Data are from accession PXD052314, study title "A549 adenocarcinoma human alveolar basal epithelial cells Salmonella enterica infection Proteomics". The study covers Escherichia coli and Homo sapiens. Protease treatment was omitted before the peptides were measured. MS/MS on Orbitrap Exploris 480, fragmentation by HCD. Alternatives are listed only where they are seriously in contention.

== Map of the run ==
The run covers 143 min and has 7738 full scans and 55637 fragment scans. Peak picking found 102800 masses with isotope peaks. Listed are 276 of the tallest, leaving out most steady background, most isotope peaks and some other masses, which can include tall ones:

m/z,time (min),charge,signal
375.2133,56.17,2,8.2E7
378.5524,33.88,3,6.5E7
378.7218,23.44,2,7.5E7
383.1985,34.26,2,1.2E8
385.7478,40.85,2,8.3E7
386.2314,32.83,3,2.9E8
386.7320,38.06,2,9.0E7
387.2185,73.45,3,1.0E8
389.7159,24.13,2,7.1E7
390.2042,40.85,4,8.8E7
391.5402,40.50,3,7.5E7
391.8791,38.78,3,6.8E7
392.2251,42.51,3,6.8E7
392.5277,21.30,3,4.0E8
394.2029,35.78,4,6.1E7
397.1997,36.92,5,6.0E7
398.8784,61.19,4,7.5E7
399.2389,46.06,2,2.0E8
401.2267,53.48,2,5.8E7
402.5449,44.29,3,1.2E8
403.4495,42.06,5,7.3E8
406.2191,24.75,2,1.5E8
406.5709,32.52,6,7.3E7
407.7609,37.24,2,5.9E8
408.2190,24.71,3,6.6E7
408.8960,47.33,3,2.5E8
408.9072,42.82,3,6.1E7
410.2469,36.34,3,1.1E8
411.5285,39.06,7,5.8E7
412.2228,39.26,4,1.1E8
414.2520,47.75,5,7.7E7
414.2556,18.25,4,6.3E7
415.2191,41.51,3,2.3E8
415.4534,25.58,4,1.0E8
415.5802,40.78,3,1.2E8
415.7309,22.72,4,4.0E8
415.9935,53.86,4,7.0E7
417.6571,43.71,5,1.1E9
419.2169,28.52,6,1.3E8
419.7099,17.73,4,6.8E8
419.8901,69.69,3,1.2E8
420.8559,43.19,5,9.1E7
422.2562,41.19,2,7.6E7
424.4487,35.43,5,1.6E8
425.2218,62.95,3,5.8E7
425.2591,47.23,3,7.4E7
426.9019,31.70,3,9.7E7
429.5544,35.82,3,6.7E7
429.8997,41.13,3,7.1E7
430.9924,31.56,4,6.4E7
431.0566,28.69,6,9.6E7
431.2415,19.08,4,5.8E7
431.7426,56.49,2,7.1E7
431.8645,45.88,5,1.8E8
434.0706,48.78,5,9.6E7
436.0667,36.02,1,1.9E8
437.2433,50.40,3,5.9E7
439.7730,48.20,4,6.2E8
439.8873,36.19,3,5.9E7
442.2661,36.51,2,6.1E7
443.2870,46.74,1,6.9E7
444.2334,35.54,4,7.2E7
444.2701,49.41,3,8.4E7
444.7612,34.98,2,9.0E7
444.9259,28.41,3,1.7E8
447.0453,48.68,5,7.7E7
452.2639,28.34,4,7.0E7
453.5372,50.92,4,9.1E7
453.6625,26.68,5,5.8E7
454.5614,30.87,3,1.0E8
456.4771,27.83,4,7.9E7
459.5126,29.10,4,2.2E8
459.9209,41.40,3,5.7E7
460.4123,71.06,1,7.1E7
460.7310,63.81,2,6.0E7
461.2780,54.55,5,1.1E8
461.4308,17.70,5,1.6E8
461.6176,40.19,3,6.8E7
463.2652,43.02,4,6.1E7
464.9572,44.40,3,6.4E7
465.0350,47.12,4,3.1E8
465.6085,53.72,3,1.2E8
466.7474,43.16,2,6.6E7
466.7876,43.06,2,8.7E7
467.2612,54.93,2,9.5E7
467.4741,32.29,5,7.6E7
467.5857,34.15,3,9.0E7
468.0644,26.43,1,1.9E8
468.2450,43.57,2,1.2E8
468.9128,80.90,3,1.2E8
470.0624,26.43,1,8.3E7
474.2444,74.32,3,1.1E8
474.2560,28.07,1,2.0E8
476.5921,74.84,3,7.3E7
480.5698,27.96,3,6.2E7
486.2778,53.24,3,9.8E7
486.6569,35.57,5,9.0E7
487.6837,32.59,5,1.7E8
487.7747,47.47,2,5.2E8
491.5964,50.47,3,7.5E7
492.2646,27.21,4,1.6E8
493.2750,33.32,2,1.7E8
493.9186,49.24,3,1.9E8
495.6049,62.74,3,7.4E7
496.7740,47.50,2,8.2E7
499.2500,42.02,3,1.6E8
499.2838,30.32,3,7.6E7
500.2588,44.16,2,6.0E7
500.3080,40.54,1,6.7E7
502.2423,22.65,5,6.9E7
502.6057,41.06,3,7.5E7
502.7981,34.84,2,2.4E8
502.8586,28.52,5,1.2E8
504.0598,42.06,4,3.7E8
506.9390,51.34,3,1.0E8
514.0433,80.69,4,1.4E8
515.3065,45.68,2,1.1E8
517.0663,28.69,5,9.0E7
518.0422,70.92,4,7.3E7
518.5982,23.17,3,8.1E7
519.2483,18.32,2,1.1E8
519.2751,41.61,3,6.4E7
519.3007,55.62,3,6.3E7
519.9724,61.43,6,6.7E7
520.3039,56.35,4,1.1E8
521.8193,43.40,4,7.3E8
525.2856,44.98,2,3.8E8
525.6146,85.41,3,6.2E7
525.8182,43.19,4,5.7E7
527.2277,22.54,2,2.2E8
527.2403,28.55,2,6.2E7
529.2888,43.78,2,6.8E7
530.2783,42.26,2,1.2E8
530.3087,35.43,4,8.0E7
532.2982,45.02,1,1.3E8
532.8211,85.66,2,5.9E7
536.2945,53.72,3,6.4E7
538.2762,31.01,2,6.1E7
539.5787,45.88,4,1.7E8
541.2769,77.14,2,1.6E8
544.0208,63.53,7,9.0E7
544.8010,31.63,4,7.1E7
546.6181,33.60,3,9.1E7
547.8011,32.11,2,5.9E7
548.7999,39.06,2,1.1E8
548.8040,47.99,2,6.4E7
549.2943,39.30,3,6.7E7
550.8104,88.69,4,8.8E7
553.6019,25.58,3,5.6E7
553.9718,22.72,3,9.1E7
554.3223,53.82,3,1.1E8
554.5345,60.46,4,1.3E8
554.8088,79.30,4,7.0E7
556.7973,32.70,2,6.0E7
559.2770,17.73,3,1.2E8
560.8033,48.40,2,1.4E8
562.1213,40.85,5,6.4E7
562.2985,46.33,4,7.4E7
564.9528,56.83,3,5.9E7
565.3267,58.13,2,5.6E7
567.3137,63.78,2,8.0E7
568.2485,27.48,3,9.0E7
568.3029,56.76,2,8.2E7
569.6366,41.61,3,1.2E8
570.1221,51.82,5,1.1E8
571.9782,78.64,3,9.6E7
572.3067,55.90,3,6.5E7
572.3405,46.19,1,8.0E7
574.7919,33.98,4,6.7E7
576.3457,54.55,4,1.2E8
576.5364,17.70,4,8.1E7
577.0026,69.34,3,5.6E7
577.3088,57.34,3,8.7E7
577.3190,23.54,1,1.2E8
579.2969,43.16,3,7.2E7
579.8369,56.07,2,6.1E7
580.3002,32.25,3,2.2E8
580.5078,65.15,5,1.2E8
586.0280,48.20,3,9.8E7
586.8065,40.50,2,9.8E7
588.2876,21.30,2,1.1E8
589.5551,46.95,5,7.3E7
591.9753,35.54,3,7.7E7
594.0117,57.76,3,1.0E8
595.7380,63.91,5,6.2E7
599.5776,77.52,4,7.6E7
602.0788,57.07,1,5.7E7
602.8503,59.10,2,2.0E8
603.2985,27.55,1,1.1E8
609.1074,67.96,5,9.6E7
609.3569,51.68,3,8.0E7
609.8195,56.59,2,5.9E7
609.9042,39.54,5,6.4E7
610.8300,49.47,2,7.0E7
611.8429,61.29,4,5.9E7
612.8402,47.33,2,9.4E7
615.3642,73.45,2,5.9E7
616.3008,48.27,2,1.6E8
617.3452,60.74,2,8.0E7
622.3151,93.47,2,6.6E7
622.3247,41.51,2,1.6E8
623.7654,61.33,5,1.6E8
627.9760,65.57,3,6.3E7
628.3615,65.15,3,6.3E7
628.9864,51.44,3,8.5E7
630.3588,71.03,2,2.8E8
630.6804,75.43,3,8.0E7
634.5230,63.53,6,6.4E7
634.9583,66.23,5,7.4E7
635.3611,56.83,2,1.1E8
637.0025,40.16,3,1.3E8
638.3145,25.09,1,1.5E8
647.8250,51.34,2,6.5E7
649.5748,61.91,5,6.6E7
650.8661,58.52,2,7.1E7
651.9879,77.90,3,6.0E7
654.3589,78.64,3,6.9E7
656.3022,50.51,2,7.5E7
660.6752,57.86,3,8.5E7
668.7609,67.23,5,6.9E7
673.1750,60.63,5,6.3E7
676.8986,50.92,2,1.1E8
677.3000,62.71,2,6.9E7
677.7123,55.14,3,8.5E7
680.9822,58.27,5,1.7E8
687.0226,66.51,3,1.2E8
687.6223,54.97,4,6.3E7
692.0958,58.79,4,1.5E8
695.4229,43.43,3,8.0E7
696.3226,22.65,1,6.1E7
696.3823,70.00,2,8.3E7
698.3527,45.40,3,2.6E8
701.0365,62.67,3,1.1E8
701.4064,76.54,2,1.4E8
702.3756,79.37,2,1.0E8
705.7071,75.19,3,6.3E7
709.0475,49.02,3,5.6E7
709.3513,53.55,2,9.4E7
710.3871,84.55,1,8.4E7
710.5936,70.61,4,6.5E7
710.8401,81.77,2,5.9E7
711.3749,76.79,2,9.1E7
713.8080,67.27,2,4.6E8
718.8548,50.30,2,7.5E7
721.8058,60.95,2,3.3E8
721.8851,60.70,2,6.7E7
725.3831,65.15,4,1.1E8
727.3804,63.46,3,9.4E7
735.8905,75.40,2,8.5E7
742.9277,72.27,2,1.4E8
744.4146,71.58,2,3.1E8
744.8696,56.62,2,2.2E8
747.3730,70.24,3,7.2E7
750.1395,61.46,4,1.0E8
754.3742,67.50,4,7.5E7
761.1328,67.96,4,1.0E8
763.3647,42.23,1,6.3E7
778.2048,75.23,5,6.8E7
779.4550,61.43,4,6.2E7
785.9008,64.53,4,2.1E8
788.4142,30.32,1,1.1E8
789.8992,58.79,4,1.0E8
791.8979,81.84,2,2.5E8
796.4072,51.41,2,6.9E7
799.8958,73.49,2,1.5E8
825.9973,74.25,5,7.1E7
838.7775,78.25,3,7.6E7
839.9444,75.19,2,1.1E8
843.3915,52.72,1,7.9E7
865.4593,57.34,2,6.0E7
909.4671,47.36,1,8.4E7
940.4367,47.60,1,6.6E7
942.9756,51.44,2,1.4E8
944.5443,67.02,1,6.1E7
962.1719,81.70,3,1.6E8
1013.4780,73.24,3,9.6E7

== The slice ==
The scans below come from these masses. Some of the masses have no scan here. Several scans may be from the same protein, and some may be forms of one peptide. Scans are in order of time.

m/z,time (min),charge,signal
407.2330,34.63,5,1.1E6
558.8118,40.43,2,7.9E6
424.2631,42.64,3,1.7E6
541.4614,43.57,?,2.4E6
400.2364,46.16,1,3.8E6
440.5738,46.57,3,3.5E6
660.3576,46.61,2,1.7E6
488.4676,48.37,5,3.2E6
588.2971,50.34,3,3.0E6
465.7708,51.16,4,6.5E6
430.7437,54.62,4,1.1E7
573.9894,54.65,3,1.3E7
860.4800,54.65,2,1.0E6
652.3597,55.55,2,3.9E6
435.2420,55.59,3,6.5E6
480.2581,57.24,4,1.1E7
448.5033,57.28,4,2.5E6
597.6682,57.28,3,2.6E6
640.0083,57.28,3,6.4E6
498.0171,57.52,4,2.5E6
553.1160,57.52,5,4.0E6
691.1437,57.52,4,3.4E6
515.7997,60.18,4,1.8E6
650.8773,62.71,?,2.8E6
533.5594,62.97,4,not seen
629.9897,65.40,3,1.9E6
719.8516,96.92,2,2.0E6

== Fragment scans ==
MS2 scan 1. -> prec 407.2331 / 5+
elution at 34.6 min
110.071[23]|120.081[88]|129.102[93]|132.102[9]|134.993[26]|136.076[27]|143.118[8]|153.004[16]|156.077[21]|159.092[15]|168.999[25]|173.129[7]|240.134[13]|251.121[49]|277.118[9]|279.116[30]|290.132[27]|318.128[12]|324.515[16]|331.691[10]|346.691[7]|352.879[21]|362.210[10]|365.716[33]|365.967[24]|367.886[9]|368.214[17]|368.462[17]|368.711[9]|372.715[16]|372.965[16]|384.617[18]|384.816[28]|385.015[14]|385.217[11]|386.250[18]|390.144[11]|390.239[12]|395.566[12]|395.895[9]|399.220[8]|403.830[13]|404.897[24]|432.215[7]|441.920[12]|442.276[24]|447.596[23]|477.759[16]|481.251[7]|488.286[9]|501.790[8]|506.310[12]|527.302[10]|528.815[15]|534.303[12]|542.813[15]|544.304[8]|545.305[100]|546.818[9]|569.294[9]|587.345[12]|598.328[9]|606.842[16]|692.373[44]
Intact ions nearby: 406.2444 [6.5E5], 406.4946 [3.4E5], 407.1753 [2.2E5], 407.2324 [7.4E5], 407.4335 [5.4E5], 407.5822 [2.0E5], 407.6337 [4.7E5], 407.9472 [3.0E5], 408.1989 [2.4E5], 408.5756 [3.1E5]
Possible peptides:
1. RQRLRCASIQKFGERAL 90%
Source protein: Albumin (ALB, P02769, Bos taurus), a common contaminant
Explained peaks:
- 120.08: immonium F
- 132.10: y1
- 324.52: b8^3
- 346.69: y6^2
- 362.21: b9^3
- 403.83: p-NH3^5
- 404.90: b10^3
- 447.60: b11^3
- 477.76: b8-NH3^2
- 488.29: y4
- 534.30: b9-NH3^2
- 542.81: b9^2
- 545.31: y5
- 598.33: b10-NH3^2
- 606.84: b10^2
- 692.37: y6

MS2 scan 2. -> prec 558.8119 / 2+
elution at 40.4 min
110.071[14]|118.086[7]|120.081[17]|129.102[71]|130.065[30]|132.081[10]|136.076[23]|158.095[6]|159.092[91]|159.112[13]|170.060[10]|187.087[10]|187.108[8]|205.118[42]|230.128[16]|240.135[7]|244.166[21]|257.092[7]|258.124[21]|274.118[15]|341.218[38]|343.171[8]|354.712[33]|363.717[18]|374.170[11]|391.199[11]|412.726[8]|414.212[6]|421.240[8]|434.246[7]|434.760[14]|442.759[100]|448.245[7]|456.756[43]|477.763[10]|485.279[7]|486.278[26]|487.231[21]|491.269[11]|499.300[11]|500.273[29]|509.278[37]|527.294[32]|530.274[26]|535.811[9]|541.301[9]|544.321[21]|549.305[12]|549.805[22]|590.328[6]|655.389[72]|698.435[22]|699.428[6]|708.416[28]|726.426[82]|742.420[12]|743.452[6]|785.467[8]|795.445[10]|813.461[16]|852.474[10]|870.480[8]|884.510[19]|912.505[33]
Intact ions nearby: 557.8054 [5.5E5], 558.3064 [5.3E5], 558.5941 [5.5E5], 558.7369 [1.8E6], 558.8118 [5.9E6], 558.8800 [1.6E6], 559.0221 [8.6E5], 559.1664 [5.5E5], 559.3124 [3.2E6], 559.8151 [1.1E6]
Possible peptides:
1. GERALKAWSV 99%
Source protein: Albumin (ALB, P02769, Bos taurus), a common contaminant
Explained peaks:
- 118.09: y1
- 159.09: immonium W
- 187.11: y2-H2O
- 205.12: y2
- 230.13: AW-CO internal
- 258.12: AW internal
- 274.12: WS internal
- 343.17: b3
- 354.71: b7-H2O^2
- 363.72: b7^2
- 391.20: y3
- 414.21: b4
- 448.25: b8-NH3^2
- 456.76: b8^2
- 491.27: b9-H2O^2
- 499.30: a5
- 500.27: b9^2
- 509.28: b5-H2O
- 527.29: b5
- 549.81: p-H2O^2
- 590.33: y5
- 655.39: b6
- 698.44: a7
- 708.42: b7-H2O
- 726.43: b7
- 884.51: a8
- 912.51: b8

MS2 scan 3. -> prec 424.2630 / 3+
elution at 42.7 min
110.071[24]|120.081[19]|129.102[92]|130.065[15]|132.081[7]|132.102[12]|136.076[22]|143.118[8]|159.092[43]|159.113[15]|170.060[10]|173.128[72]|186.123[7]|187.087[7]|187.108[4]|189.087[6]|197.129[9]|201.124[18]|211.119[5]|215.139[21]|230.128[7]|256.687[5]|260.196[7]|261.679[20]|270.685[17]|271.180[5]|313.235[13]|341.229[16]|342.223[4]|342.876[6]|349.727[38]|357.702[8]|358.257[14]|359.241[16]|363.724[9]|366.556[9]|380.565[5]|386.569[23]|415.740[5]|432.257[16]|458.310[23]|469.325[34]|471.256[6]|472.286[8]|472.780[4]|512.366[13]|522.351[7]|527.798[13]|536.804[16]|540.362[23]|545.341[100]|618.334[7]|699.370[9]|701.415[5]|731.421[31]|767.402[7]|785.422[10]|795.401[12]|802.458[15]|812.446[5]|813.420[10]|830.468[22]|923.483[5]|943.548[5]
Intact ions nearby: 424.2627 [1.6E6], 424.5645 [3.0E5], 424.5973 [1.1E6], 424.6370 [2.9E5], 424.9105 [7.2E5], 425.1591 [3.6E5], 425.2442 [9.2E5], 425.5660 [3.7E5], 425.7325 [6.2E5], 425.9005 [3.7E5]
Possible peptides:
1. RALKAWSVARL 99%
Source protein: Albumin (ALB, P02769, Bos taurus), a common contaminant
Explained peaks:
- 132.10: y1
- 159.09: immonium W
- 211.12: b2-NH3
- 261.68: b5-H2O^2
- 270.69: b5^2
- 271.18: y2-NH3
- 313.24: a3
- 341.23: b3
- 357.70: y6-NH3^2
- 359.24: y3
- 363.72: b6^2
- 458.31: y4
- 469.33: b4
- 512.37: a5
- 522.35: b5-H2O
- 540.36: b5
- 545.34: y5
- 731.42: y6
- 802.46: y7

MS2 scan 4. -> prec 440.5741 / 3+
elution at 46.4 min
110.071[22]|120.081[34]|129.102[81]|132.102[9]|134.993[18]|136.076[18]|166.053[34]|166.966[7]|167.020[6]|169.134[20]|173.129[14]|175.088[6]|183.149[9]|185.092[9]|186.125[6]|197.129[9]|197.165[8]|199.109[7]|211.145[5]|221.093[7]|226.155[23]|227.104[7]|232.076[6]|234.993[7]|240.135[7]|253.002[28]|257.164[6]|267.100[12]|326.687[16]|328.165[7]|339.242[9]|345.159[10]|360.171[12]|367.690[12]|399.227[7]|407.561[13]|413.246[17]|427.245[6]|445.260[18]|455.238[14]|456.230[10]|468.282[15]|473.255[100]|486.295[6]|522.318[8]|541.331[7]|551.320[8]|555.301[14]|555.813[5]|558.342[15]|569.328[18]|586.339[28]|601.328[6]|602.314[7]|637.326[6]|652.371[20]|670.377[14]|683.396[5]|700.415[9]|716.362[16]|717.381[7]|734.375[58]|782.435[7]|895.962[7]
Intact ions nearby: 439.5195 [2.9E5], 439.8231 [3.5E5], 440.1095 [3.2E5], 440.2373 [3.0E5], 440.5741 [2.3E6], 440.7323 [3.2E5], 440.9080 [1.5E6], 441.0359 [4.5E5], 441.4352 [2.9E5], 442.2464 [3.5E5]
Possible peptides:
1. KGACLLPKIETM(+15.99) 99%
Source protein: Albumin (ALB, P02769, Bos taurus), a common contaminant
Explained peaks:
- 120.08: b3-H2O^2
- 166.05: y1
- 186.13: b2
- 232.08: GAC internal
- 240.14: b3-NH3
- 257.16: b3
- 267.10: y2
- 339.24: LPK internal
- 345.16: GACL internal
- 360.17: b4
- 367.69: y6^2
- 445.26: a5
- 455.24: b5-H2O
- 456.23: b5-NH3
- 468.28: PKIE internal
- 473.26: b5
- 558.34: a6
- 569.33: b11-NH3^2
- 586.34: b6
- 637.33: y5
- 670.38: y6-CH4SO
- 683.40: b7
- 716.36: y6-H2O
- 734.38: y6

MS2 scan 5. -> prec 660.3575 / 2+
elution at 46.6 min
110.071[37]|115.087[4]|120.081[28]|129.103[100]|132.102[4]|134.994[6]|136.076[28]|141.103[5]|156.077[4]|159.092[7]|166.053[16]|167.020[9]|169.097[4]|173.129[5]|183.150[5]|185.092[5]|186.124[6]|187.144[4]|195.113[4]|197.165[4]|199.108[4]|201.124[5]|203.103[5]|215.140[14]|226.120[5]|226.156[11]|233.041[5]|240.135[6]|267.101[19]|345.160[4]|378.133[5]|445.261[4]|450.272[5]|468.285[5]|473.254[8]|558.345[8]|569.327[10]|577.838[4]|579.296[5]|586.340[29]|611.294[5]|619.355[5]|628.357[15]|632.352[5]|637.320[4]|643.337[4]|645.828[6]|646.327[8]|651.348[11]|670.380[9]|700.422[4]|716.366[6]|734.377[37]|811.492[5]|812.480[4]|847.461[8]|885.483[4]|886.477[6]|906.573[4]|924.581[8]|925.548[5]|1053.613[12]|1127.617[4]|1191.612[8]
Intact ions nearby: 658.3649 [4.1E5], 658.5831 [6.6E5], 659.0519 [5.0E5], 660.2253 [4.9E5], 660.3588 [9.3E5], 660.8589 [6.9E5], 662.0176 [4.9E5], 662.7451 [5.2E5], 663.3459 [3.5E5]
The same neutral mass as scan 4, at another charge and at about the same time. Shared peaks include scan 4's b2, b5, b6, y1, y2, y5 and y6.
Possible peptides:
1. KGACLLPKIETM(+15.99) 99%
Source protein: Albumin (ALB, P02769, Bos taurus), a common contaminant
Explained peaks:
- 166.05: y1
- 169.10: b2-NH3
- 186.12: b2
- 203.10: y2-CH4SO
- 240.14: b3-NH3
- 267.10: y2
- 345.16: GACL internal
- 378.13: y3-H2O
- 445.26: a5
- 468.29: PKIE internal
- 473.25: b5
- 558.35: a6
- 569.33: b11-NH3^2
- 577.84: b11^2
- 586.34: b6
- 628.36: p-CH4SO^2
- 637.32: y5
- 651.35: p-H2O^2
- 670.38: y6-CH4SO
- 716.37: y6-H2O
- 734.38: y6
- 811.49: b8
- 847.46: y7
- 924.58: b9
- 1053.61: b10
- 1127.62: y11-CH4SO
- 1191.61: y11

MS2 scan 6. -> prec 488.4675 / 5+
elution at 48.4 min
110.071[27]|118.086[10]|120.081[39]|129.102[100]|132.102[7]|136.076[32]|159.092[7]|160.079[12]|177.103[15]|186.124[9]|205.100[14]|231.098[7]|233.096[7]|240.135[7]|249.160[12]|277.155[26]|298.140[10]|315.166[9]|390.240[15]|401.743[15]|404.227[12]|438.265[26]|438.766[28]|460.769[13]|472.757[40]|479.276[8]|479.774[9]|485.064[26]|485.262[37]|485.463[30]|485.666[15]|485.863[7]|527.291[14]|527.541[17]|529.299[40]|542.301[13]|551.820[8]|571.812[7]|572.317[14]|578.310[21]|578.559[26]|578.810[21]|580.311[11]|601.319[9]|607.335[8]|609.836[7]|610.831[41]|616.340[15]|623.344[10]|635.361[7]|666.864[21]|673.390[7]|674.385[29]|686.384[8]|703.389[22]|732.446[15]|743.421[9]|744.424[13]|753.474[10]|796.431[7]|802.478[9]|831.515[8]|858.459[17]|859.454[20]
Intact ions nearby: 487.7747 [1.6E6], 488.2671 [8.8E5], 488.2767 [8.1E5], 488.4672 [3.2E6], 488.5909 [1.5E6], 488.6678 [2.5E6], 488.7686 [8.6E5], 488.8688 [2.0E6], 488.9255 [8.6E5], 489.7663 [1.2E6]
Possible peptides:
1. KADEKKFWGKYLYEIARRH 90%
Source protein: Albumin (ALB, P02769, Bos taurus), a common contaminant
Explained peaks:
- 110.07: immonium H
- 120.08: immonium F
- 136.08: immonium Y
- 159.09: immonium W
- 298.14: b3-NH3
- 315.17: b3
- 472.76: y7^2
- 485.06: p-NH3^5
- 485.26: p-NH3^5+i
- 485.46: p-NH3^5+2i
- 485.67: p-NH3^5+3i
- 529.30: y8^2
- 580.31: y13^3
- 601.32: b10-NH3^2
- 609.84: b10^2
- 610.83: y9^2
- 703.39: y11^2
- 796.43: y12^2

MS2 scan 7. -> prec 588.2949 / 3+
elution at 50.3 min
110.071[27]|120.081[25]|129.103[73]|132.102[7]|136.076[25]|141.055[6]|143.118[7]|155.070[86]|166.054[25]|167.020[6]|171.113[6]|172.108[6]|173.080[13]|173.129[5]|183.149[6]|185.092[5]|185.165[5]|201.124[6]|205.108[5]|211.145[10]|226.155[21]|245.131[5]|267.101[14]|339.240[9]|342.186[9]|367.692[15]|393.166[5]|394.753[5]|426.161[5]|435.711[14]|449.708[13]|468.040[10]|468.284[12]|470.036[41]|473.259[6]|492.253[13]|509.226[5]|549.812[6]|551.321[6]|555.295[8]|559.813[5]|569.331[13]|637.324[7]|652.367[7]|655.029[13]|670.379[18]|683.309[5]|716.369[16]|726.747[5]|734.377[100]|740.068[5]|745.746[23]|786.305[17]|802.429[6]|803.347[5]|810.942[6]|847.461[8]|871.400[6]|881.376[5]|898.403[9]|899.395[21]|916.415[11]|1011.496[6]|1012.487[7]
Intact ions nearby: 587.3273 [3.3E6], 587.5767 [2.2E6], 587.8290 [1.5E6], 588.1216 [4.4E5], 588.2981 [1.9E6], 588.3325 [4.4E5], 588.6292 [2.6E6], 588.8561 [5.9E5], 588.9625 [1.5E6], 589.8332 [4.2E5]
Relative to scan 4, the neutral mass is about 443.16 Da heavier. Recurring here: scan 4's y1, y2, y5, y6 and y6^2. Shifted by that mass: that scan's b5 to 916.42 (b9 here).
Possible peptides:
1. QAEDKGACLLPKIETM(+15.99) 90%
Source protein: Albumin (ALB, P02769, Bos taurus), a common contaminant
Explained peaks:
- 166.05: y1
- 172.11: a2
- 267.10: y2
- 339.24: LPK internal
- 367.69: y6^2
- 393.17: b8-H2O^2
- 426.16: b4-H2O
- 449.71: b9-H2O^2
- 468.28: PKIE internal
- 509.23: y4
- 569.33: PKIET internal
- 637.32: y5
- 670.38: y6-CH4SO
- 716.37: y6-H2O
- 734.38: y6
- 786.31: b8-NH3
- 847.46: y7
- 898.40: b9-H2O
- 899.40: b9-NH3
- 916.42: b9
- 1011.50: b10-H2O
- 1012.49: b10-NH3

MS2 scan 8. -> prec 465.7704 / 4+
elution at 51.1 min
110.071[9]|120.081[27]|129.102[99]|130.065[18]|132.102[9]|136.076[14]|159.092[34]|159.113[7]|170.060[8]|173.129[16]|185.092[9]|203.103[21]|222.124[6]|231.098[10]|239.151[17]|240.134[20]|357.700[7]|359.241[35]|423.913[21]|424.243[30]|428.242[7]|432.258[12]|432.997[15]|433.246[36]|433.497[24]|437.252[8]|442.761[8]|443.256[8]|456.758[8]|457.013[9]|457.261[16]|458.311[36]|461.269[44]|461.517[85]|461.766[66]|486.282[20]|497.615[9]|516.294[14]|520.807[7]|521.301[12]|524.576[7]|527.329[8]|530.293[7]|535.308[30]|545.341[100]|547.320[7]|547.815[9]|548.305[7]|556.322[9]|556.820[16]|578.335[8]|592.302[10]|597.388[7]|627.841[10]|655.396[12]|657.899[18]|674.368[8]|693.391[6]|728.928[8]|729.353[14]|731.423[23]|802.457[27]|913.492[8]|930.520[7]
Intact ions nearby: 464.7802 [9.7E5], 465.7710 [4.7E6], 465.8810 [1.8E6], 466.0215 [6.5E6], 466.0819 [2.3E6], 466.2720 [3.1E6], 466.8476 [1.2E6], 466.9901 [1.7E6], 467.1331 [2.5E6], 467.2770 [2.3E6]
Relative to scan 3, the neutral mass is about 589.29 Da heavier. Shared peaks include that scan's y1, y3, y4, y5, y6 and y7. Moved by the same mass: scan 3's b3 to 930.52 (b8 here).
Possible peptides:
1. QKFGERALKAWSVARL 99%
Source protein: Albumin (ALB, P02769, Bos taurus), a common contaminant
Explained peaks:
- 120.08: b2-H2O^2
- 132.10: y1
- 159.09: immonium W
- 222.12: b4-H2O^2
- 239.15: b2-H2O
- 240.13: b2-NH3
- 357.70: y6-NH3^2
- 359.24: y3
- 456.76: b8-H2O^2
- 457.26: y8-NH3^2
- 458.31: y4
- 461.27: p-H2O^4
- 461.52: p-NH3^4
- 461.77: p-NH3^4+i
- 486.28: y13^3
- 520.81: b9-H2O^2
- 521.30: b9-NH3^2
- 527.33: y5-H2O
- 535.31: y14^3
- 545.34: y5
- 556.32: b10-H2O^2
- 556.82: b10-NH3^2
- 728.93: y13^2
- 731.42: y6
- 802.46: y7
- 913.49: b8-NH3
- 930.52: b8

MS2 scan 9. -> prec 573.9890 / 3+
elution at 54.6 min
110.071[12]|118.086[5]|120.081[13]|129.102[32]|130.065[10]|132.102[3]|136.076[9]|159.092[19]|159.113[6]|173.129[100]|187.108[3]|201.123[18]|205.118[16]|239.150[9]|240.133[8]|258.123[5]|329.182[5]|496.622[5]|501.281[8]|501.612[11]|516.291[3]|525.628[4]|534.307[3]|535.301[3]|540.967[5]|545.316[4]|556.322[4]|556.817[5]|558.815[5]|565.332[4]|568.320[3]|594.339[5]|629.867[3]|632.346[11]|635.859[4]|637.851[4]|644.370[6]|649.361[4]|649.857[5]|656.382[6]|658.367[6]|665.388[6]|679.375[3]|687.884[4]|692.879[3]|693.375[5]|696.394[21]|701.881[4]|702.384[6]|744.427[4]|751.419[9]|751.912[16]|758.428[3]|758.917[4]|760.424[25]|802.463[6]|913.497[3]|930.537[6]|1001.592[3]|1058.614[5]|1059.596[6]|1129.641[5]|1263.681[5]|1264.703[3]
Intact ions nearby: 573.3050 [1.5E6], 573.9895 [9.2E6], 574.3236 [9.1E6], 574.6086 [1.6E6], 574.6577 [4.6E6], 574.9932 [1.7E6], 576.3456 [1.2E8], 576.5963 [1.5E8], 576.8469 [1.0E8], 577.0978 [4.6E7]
Against scan 2, this peptide measures about 603.34 Da heavier. Recurring here: scan 2's y1 and y2. Shifted by that mass, divided by the ion's charge: scan 2's b7^2 to 665.39 (b12^2 here), b8^2 to 758.43 (b13^2 here).
Possible peptides:
1. SIQKFGERALKAWSV 99%
Source protein: Albumin (ALB, P02769, Bos taurus), a common contaminant
Explained peaks:
- 118.09: y1
- 120.08: immonium F
- 159.09: immonium W
- 173.13: a2
- 187.11: y2-H2O
- 201.12: b2
- 205.12: y2
- 258.12: AW internal
- 329.18: b3
- 556.82: b10-H2O^2
- 558.82: y10^2
- 568.32: p-NH3^3
- 629.87: b11^2
- 632.35: y11^2
- 656.38: b12-H2O^2
- 665.39: b12^2
- 687.88: y12-NH3^2
- 696.39: y12^2
- 751.42: y13-H2O^2
- 751.91: y13-NH3^2
- 758.43: b13^2
- 760.42: y13^2
- 1059.60: y9
- 1263.68: y11

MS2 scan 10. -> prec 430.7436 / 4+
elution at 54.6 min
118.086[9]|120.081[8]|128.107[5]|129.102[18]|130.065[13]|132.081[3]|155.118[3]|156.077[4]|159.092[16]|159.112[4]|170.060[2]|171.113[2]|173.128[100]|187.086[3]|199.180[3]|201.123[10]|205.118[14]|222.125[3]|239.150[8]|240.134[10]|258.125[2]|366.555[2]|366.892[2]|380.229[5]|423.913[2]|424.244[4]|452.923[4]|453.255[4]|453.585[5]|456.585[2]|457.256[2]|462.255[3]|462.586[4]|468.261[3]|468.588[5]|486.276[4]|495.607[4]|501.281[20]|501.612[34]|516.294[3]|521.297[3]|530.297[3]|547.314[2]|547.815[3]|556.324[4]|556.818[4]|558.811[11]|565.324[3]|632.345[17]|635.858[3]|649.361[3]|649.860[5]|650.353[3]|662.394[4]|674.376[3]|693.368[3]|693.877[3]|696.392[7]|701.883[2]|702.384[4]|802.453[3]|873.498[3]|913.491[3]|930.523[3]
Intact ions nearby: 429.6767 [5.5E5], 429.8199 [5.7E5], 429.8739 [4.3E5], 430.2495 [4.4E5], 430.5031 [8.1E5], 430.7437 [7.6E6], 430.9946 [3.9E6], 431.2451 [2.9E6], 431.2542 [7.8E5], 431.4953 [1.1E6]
Same neutral mass as scan 9, in a different charge state and at about the same time. Recurring here: that scan's b2, y1, y2, y10^2, y11^2 and y12^2.
Possible peptides:
1. SIQKFGERALKAWSV 99%
Source protein: Albumin (ALB, P02769, Bos taurus), a common contaminant
Explained peaks:
- 118.09: y1
- 120.08: immonium F
- 159.09: immonium W
- 173.13: a2
- 201.12: b2
- 205.12: y2
- 258.13: AW internal
- 521.30: y9-H2O^2
- 530.30: y9^2
- 556.82: b10-H2O^2
- 558.81: y10^2
- 632.35: y11^2
- 696.39: y12^2

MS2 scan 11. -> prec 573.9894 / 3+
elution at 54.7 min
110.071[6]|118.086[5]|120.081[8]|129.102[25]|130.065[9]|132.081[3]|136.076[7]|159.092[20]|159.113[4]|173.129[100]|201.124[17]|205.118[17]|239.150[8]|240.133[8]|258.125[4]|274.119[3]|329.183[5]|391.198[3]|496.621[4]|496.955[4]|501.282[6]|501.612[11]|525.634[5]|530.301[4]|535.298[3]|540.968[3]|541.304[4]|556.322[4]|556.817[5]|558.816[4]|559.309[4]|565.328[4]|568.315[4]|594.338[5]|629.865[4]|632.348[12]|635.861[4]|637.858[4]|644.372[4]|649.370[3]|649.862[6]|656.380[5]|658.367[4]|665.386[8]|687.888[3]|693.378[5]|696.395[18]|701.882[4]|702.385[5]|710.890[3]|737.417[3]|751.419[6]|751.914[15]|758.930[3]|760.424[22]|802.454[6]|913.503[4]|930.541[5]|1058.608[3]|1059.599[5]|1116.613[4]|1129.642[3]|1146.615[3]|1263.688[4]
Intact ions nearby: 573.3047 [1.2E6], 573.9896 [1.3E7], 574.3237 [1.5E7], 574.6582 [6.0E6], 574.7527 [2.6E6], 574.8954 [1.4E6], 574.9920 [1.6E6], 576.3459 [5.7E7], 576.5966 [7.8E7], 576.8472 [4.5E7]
The same neutral mass as scan 10, at another charge and at about the same time. Shared peaks include scan 10's b2, y1, y2, y9^2, y10^2, y11^2 and y12^2.
Possible peptides:
1. SIQKFGERALKAWSV 99%
Source protein: Albumin (ALB, P02769, Bos taurus), a common contaminant
Explained peaks:
- 118.09: y1
- 120.08: immonium F
- 159.09: immonium W
- 173.13: a2
- 201.12: b2
- 205.12: y2
- 258.13: AW internal
- 274.12: WS internal
- 329.18: b3
- 391.20: y3
- 530.30: y9^2
- 556.82: b10-H2O^2
- 558.82: y10^2
- 568.32: p-NH3^3
- 629.87: b11^2
- 632.35: y11^2
- 656.38: b12-H2O^2
- 665.39: b12^2
- 687.89: y12-NH3^2
- 696.40: y12^2
- 751.42: y13-H2O^2
- 751.91: y13-NH3^2
- 760.42: y13^2
- 1059.60: y9
- 1116.61: y10
- 1263.69: y11

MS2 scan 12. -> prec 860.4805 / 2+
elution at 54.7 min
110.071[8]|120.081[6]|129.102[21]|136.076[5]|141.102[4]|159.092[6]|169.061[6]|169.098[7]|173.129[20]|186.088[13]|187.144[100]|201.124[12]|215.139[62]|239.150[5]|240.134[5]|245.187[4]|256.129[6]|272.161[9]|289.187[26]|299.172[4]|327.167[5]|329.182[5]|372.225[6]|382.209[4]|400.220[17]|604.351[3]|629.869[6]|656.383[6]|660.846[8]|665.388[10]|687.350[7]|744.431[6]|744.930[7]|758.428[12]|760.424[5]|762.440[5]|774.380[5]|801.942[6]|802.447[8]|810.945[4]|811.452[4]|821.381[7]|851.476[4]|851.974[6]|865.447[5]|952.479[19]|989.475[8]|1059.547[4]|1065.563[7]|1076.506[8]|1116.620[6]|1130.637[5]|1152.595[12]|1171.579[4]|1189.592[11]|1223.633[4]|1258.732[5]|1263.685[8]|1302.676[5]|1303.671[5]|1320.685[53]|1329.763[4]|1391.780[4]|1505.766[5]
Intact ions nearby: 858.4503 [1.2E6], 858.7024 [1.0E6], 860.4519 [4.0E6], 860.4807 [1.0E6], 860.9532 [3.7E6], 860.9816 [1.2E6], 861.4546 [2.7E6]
The same neutral mass as scan 11, in a different charge state and at about the same time. Recurring here: scan 11's b2, b3, b11^2, b12^2, y10, y11 and y13^2.
Possible peptides:
1. SIQKFGERALKAWSV 99%
Source protein: Albumin (ALB, P02769, Bos taurus), a common contaminant
Explained peaks:
- 120.08: immonium F
- 159.09: immonium W
- 173.13: a2
- 201.12: b2
- 329.18: b3
- 604.35: b5
- 629.87: b11^2
- 656.38: b12-H2O^2
- 665.39: b12^2
- 758.43: b13^2
- 760.42: y13^2
- 801.94: b14^2
- 802.45: b14^2+i
- 851.48: p-H2O^2
- 851.97: p-NH3^2
- 1116.62: y10
- 1130.64: b10
- 1258.73: b11
- 1263.69: y11
- 1329.76: b12
- 1391.78: y12

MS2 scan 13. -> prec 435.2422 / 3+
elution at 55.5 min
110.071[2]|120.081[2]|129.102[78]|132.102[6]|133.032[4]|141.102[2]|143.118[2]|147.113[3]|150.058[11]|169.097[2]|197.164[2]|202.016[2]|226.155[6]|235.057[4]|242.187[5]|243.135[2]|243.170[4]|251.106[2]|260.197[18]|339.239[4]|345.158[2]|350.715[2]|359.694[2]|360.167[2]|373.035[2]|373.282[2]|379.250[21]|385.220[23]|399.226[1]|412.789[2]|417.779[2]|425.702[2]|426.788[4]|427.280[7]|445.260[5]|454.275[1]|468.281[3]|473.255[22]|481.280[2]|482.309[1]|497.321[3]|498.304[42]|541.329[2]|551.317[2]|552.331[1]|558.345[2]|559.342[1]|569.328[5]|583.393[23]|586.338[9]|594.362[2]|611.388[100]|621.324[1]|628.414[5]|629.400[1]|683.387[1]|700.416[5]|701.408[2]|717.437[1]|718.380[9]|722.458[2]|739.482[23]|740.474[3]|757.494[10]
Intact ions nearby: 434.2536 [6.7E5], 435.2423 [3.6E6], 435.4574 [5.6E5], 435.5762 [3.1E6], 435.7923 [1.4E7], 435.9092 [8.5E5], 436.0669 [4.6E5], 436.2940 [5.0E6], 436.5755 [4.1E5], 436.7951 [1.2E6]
Compared with scan 5, the neutral mass is about 16.00 Da lighter. Shared peaks include scan 5's b5 and b6. Moved by the same mass: that scan's y1 to 150.06, y2 to 251.11, y5 to 621.32, y6 to 718.38.
Possible peptides:
1. KGACLLPKIETM 90%
Source protein: Albumin (ALB, P02769, Bos taurus), a common contaminant
Explained peaks:
- 120.08: b3-H2O^2
- 150.06: y1
- 169.10: b2-NH3
- 251.11: y2
- 359.69: y6^2
- 360.17: b4
- 445.26: a5
- 454.28: b9-NH3^2
- 473.26: b5
- 558.35: a6
- 586.34: b6
- 621.32: y5
- 683.39: b7
- 718.38: y6

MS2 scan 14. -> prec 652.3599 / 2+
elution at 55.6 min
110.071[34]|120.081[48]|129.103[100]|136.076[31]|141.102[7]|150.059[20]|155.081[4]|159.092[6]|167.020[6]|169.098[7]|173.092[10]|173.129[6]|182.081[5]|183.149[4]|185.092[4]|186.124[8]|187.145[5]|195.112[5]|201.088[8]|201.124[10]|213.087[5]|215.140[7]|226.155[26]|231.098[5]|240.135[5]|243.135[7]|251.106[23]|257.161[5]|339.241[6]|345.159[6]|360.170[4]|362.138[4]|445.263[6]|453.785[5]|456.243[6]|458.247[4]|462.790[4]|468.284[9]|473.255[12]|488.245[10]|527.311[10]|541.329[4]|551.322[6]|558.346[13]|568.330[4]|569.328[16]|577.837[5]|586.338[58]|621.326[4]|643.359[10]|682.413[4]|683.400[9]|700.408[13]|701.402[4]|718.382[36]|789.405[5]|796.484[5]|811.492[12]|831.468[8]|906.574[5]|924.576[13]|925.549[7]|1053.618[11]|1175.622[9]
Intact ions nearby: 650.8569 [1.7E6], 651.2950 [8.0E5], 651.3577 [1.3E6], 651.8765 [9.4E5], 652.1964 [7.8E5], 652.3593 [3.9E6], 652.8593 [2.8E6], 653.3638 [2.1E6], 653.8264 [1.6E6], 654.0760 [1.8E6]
The same neutral mass as scan 13, in a different charge state and at about the same time. The peaks in common include that scan's b4, b5, b6, b7, y1, y2, y5 and y6.
Possible peptides:
1. KGACLLPKIETM 99%
Source protein: Albumin (ALB, P02769, Bos taurus), a common contaminant
Explained peaks:
- 150.06: y1
- 169.10: b2-NH3
- 186.12: b2
- 213.09: ET-H2O internal
- 215.14: IE-CO internal
- 226.16: PK internal
- 231.10: ET internal
- 240.14: b3-NH3
- 243.14: IE internal
- 251.11: y2
- 257.16: b3
- 339.24: LPK internal
- 345.16: GACL internal
- 360.17: b4
- 362.14: y3-H2O
- 445.26: a5
- 453.79: b9-H2O^2
- 462.79: b9^2
- 468.28: PKIE internal
- 473.26: b5
- 527.31: b10^2
- 558.35: a6
- 568.33: b6-H2O
- 569.33: b11-NH3^2
- 577.84: b11^2
- 586.34: b6
- 621.33: y5
- 643.36: p-H2O^2
- 683.40: b7
- 718.38: y6
- 811.49: b8
- 831.47: y7
- 924.58: b9
- 1053.62: b10
- 1175.62: y11

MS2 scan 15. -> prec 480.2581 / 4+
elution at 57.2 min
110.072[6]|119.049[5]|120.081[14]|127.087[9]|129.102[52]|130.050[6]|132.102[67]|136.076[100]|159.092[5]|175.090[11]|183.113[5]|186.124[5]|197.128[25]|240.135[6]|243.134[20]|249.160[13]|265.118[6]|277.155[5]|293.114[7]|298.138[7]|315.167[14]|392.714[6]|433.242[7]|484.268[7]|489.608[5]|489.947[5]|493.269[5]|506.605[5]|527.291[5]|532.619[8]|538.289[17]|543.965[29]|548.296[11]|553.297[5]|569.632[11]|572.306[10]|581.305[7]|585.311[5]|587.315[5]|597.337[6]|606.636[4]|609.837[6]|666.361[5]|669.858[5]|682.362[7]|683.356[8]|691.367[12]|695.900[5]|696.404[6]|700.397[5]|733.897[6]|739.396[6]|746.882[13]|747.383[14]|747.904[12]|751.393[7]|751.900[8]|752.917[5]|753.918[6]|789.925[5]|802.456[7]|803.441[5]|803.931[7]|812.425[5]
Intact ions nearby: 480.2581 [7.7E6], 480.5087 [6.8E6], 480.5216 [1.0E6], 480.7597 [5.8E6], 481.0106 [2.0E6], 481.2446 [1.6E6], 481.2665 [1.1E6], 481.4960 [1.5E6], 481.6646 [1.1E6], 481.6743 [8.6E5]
Possible peptides:
1. KADEKKFWGKYLYEI 99%
Source protein: Albumin (ALB, P02769, Bos taurus), a common contaminant
Explained peaks:
- 120.08: immonium F
- 132.10: y1
- 136.08: immonium Y
- 159.09: immonium W
- 183.11: b2-NH3
- 186.12: GK internal
- 243.13: y2-H2O
- 249.16: YL-CO internal
- 265.12: YE-CO internal
- 277.16: YL internal
- 293.11: YE internal
- 298.14: b3-NH3
- 315.17: b3
- 553.30: b13^3
- 572.31: b5
- 609.84: b10^2
- 682.36: b11-H2O^2
- 691.37: b11^2
- 700.40: b6
- 739.40: b12-NH3^2
- 747.90: b12^2

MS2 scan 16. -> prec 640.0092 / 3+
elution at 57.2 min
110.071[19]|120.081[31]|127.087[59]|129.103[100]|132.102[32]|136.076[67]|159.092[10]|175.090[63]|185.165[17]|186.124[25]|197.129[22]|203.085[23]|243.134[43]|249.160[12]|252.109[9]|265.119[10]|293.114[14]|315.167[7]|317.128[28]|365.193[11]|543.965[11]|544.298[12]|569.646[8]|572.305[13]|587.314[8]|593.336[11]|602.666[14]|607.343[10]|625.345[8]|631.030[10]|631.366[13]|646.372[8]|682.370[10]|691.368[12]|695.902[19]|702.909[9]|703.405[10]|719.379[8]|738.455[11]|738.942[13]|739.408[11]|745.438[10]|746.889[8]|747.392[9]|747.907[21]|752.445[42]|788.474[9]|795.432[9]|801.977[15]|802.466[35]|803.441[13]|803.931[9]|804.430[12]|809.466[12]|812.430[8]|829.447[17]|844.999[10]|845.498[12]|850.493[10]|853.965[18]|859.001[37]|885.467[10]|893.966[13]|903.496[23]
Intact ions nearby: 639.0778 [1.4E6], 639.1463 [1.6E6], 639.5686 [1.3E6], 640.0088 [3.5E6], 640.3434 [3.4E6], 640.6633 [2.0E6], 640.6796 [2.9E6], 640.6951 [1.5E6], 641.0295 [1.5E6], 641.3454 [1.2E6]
Same neutral mass as scan 15, in a different charge state and at about the same time. Recurring here: that scan's b3, b5, b11^2, b12^2 and y1.
Possible peptides:
1. KADEKKFWGKYLYEI 99%
Source protein: Albumin (ALB, P02769, Bos taurus), a common contaminant
Explained peaks:
- 120.08: immonium F
- 132.10: y1
- 136.08: immonium Y
- 159.09: immonium W
- 243.13: y2-H2O
- 315.17: b3
- 572.31: b5
- 682.37: b11-H2O^2
- 691.37: b11^2
- 747.91: b12^2
- 829.45: b13^2
- 885.47: y7
- 893.97: b14^2

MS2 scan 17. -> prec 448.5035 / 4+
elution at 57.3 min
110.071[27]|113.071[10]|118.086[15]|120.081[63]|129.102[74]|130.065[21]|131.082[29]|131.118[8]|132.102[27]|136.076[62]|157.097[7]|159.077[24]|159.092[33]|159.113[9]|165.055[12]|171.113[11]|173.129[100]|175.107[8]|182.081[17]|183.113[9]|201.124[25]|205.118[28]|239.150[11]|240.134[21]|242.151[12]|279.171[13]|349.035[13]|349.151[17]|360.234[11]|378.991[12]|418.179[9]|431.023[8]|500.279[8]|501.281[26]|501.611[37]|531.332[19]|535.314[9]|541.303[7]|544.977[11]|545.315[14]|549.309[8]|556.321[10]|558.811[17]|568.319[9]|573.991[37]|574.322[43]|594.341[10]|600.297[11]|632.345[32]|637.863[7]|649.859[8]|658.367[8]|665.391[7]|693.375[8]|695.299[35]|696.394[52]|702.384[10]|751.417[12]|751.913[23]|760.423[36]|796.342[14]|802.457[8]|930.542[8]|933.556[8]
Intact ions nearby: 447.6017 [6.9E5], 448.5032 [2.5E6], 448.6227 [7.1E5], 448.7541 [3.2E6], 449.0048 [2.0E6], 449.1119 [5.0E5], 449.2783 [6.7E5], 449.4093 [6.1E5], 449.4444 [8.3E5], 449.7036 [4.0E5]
Relative to scan 11, the neutral mass is about 71.04 Da heavier. The peaks in common include that scan's y1, y2, y10^2, y11^2, y12^2 and y13^2. Shifted by that mass, divided by the ion's charge: scan 11's b11^2 to 665.39 (b12^2 here).
Possible peptides:
1. ASIQKFGERALKAWSV 99%
Source protein: Albumin (ALB, P02769, Bos taurus), a common contaminant
Explained peaks:
- 118.09: y1
- 120.08: immonium F
- 131.08: a2
- 159.08: b2
- 159.09: immonium W
- 205.12: y2
- 544.98: y14^3
- 545.32: y14^3+i
- 558.81: y10^2
- 573.99: y15^3
- 574.32: y15^3+i
- 632.35: y11^2
- 665.39: b12^2
- 696.39: y12^2
- 751.42: y13-H2O^2
- 751.91: y13-NH3^2
- 760.42: y13^2

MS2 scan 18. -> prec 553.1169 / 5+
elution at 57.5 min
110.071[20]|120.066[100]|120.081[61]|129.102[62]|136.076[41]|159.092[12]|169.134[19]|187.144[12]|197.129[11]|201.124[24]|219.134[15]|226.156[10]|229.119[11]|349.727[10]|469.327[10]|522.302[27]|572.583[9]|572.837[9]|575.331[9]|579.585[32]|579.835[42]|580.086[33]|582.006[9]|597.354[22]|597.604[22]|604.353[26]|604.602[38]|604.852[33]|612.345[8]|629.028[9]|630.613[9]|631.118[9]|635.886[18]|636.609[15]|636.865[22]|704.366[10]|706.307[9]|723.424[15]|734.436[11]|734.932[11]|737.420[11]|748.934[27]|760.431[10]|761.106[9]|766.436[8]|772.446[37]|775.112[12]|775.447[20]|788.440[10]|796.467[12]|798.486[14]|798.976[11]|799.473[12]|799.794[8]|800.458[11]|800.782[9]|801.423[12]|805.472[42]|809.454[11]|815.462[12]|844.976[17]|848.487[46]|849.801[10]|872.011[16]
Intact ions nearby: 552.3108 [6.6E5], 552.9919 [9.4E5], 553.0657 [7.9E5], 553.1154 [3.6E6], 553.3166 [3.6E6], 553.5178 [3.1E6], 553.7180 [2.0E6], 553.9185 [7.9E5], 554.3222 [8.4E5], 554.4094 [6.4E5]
Possible peptides:
1. RALKAWSVARLSQKFPKAEFVEVT 90%
Source protein: Albumin (ALB, P02769, Bos taurus), a common contaminant
Explained peaks:
- 120.07: y1
- 120.08: immonium F
- 159.09: immonium W
- 201.12: y2-H2O
- 219.13: y2
- 469.33: b4
- 723.42: b19^3
- 734.44: b13^2
- 734.93: b13^2+i
- 772.45: b20^3
- 798.49: b14^2
- 805.47: b21^3
- 848.49: b22^3
- 872.01: b15^2

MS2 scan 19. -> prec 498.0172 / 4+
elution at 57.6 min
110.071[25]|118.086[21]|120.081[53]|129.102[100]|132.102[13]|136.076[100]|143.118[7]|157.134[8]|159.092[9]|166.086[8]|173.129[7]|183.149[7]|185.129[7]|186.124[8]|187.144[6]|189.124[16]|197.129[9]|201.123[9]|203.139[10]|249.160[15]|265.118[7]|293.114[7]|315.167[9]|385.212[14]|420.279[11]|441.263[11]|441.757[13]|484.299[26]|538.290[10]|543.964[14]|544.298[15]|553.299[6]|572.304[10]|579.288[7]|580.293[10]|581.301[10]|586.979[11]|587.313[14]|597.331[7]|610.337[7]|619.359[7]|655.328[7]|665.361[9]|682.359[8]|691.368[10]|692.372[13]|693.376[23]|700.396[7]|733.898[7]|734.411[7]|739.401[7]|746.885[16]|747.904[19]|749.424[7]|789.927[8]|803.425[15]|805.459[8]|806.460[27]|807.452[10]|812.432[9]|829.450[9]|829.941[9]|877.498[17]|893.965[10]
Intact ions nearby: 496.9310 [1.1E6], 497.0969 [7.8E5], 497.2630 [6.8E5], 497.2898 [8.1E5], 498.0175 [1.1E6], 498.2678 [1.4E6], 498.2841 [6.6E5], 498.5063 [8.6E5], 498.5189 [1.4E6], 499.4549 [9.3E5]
Compared with scan 16, this peptide measures about 71.03 Da heavier. The peaks in common include that scan's b3, b5, b11^2, b12^2, b13^2 and b14^2. Shifted by that mass: scan 16's y1 to 203.14 (y2 here).
Possible peptides:
1. KADEKKFWGKYLYEIA 90%
Source protein: Albumin (ALB, P02769, Bos taurus), a common contaminant
Explained peaks:
- 120.08: immonium F
- 136.08: immonium Y
- 159.09: immonium W
- 185.13: y2-H2O
- 203.14: y2
- 315.17: b3
- 553.30: b13^3
- 572.30: b5
- 682.36: b11-H2O^2
- 691.37: b11^2
- 700.40: b6
- 739.40: b12-NH3^2
- 747.90: b12^2
- 829.45: b13^2
- 893.97: b14^2

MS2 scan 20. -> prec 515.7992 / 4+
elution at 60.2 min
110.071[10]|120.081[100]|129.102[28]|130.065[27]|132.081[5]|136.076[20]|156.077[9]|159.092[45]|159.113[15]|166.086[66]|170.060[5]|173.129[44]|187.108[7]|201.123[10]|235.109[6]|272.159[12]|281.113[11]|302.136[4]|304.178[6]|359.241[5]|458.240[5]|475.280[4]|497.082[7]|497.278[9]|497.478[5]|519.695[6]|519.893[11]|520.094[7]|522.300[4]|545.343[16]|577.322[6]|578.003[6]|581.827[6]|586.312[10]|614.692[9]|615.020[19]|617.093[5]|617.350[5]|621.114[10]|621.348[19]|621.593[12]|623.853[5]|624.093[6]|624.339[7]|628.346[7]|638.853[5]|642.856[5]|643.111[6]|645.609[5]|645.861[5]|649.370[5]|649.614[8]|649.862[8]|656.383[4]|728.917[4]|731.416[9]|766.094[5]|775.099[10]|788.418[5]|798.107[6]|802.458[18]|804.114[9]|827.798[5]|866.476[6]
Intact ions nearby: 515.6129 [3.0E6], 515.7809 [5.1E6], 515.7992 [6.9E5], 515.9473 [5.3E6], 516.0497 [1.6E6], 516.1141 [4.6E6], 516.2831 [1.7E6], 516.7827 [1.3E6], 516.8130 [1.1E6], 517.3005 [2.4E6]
Relative to scan 8, this peptide measures about 200.12 Da heavier. Recurring here: that scan's y3, y5, y6, y7 and y13^2.
Possible peptides:
1. SIQKFGERALKAWSVARL 90%
Source protein: Albumin (ALB, P02769, Bos taurus), a common contaminant
Explained peaks:
- 120.08: immonium F
- 159.09: immonium W
- 173.13: a2
- 201.12: b2
- 359.24: y3
- 545.34: y5
- 578.00: y15^3
- 621.35: b11-NH3^2
- 656.38: b12-H2O^2
- 728.92: y13^2
- 731.42: y6
- 802.46: y7

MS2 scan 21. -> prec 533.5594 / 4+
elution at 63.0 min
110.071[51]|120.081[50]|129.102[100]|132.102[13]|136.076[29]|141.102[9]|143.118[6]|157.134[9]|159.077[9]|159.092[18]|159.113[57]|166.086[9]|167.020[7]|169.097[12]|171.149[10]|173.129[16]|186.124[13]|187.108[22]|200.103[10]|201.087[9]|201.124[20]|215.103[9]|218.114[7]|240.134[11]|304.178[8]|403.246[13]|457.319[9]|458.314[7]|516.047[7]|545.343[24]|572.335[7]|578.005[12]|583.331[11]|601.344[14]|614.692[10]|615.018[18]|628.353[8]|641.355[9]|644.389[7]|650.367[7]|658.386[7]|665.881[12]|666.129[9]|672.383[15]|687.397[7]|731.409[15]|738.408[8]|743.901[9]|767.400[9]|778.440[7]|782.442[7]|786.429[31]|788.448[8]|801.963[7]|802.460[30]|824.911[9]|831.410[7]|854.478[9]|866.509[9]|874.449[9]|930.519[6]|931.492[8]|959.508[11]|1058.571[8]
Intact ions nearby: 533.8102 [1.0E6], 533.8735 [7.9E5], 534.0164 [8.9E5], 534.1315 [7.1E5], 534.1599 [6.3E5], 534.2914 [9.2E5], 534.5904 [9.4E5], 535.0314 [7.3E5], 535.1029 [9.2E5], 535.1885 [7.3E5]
Relative to scan 20, this peptide measures about 71.04 Da heavier. Shared peaks include scan 20's y5, y6, y7 and y15^3.
Possible peptides:
1. ASIQKFGERALKAWSVARL 99%
Source protein: Albumin (ALB, P02769, Bos taurus), a common contaminant
Explained peaks:
- 120.08: immonium F
- 132.10: y1
- 159.08: b2
- 159.09: immonium W
- 458.31: y4
- 545.34: y5
- 578.01: y15^3
- 601.34: b11^2
- 658.39: y17^3
- 687.40: y18^3
- 731.41: y6
- 802.46: y7
- 866.51: y15^2
- 930.52: y16^2

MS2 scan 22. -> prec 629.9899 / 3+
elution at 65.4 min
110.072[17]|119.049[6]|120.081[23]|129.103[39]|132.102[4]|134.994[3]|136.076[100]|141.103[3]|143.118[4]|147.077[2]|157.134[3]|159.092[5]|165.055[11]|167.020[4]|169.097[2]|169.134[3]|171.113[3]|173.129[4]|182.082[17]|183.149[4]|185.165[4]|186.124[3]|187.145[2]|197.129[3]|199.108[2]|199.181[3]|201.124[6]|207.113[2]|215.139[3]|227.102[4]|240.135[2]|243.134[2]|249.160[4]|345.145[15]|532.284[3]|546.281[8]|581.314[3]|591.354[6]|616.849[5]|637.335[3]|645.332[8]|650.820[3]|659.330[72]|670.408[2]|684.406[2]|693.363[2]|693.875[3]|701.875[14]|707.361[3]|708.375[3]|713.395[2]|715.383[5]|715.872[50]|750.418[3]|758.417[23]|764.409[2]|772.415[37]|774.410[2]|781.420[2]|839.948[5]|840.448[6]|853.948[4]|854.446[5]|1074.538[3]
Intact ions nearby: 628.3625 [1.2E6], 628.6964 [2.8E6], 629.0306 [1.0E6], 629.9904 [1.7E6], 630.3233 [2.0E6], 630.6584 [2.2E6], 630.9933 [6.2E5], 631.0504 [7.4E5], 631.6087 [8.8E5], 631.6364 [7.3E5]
Possible peptides:
1. RRHPYFYAPELLYY 90%
Source protein: Albumin (ALB, P02769, Bos taurus), a common contaminant
Explained peaks:
- 110.07: immonium H
- 120.08: immonium F
- 136.08: immonium Y
- 141.10: AP-CO internal
- 169.10: AP internal
- 182.08: y1
- 199.11: PE-CO internal
- 215.14: EL-CO internal
- 227.10: PE internal
- 243.13: EL internal
- 345.15: y2
- 546.28: b8^2
- 650.82: b10-NH3^2
- 659.33: b10^2
- 693.36: b5-NH3
- 707.36: b11-NH3^2
- 715.87: b11^2
- 772.42: b12^2
- 853.95: b13^2
- 854.45: b13^2+i
- 1074.54: b8-NH3

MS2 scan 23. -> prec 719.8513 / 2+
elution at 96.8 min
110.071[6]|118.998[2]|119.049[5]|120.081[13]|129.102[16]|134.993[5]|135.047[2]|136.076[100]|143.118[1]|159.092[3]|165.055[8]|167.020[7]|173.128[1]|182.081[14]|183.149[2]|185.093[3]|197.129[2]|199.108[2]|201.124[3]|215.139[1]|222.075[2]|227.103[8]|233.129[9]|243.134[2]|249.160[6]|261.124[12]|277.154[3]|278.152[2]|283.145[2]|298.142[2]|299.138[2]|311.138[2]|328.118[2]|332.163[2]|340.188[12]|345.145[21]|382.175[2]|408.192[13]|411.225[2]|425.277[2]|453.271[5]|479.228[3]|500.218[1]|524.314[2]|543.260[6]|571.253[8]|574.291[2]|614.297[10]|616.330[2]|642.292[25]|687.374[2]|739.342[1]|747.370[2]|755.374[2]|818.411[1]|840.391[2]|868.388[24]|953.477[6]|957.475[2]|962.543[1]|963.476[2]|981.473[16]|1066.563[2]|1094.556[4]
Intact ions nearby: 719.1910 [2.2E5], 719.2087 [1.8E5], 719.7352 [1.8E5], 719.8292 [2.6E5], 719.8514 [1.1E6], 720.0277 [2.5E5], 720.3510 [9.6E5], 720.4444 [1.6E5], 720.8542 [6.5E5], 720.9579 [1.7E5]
Possible peptides:
1. PYFYAPELLYY 99%
Source protein: Albumin (ALB, P02769, Bos taurus), a common contaminant
Explained peaks:
- 120.08: immonium F
- 136.08: immonium Y
- 182.08: y1
- 199.11: PE-CO internal
- 215.14: EL-CO internal
- 227.10: PE internal
- 233.13: a2
- 243.13: EL internal
- 249.16: LY-CO internal
- 261.12: b2
- 277.15: LY internal
- 283.15: YF-CO internal
- 298.14: APE internal
- 311.14: YF internal
- 332.16: YAP internal
- 340.19: PEL internal
- 345.15: y2
- 382.18: FYA internal
- 408.19: b3
- 411.23: APEL internal
- 453.27: PELL internal
- 479.23: FYAP internal
- 543.26: a4
- 571.25: b4
- 614.30: a5
- 616.33: PELLY internal
- 642.29: b5
- 739.34: b6
- 840.39: a7
- 868.39: b7
- 953.48: a8
- 981.47: b8
- 1066.56: a9
- 1094.56: b9

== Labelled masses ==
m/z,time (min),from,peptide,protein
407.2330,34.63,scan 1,RQRLRCASIQKFGERAL,"ALB of Bos taurus, a contaminant"
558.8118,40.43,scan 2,GERALKAWSV,"ALB of Bos taurus, a contaminant"
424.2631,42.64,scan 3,RALKAWSVARL,"ALB of Bos taurus, a contaminant"
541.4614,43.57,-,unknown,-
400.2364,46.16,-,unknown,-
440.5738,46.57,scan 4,KGACLLPKIETM(+15.99),"ALB of Bos taurus, a contaminant"
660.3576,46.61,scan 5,KGACLLPKIETM(+15.99),"ALB of Bos taurus, a contaminant"
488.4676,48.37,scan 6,KADEKKFWGKYLYEIARRH,"ALB of Bos taurus, a contaminant"
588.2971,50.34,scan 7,QAEDKGACLLPKIETM(+15.99),"ALB of Bos taurus, a contaminant"
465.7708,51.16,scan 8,QKFGERALKAWSVARL,"ALB of Bos taurus, a contaminant"
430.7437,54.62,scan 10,SIQKFGERALKAWSV,"ALB of Bos taurus, a contaminant"
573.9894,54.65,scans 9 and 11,SIQKFGERALKAWSV,"ALB of Bos taurus, a contaminant"
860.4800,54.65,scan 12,SIQKFGERALKAWSV,"ALB of Bos taurus, a contaminant"
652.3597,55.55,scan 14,KGACLLPKIETM,"ALB of Bos taurus, a contaminant"
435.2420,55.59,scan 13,KGACLLPKIETM,"ALB of Bos taurus, a contaminant"
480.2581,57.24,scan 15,KADEKKFWGKYLYEI,"ALB of Bos taurus, a contaminant"
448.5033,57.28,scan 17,ASIQKFGERALKAWSV,"ALB of Bos taurus, a contaminant"
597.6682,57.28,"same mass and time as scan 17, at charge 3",ASIQKFGERALKAWSV,"ALB of Bos taurus, a contaminant"
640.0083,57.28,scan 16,KADEKKFWGKYLYEI,"ALB of Bos taurus, a contaminant"
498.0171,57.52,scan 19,KADEKKFWGKYLYEIA,"ALB of Bos taurus, a contaminant"
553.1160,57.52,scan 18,RALKAWSVARLSQKFPKAEFVEVT,"ALB of Bos taurus, a contaminant"
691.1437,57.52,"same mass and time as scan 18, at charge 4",RALKAWSVARLSQKFPKAEFVEVT,"ALB of Bos taurus, a contaminant"
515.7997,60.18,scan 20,SIQKFGERALKAWSVARL,"ALB of Bos taurus, a contaminant"
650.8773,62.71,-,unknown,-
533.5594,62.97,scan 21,ASIQKFGERALKAWSVARL,"ALB of Bos taurus, a contaminant"
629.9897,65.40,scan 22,RRHPYFYAPELLYY,"ALB of Bos taurus, a contaminant"
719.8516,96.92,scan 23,PYFYAPELLYY,"ALB of Bos taurus, a contaminant"

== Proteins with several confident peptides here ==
- Scans 1, 2, 3, 4, 5, 6, 7, 8, 9, 10, 11, 12, 13, 14, 15, 16, 17, 18, 19, 20, 21, 22 and 23: 16 peptides of Albumin (ALB, P02769, Bos taurus), a common contaminant. These scans cover residues 151-180, 193-208 and 218-255 of its 607 residues.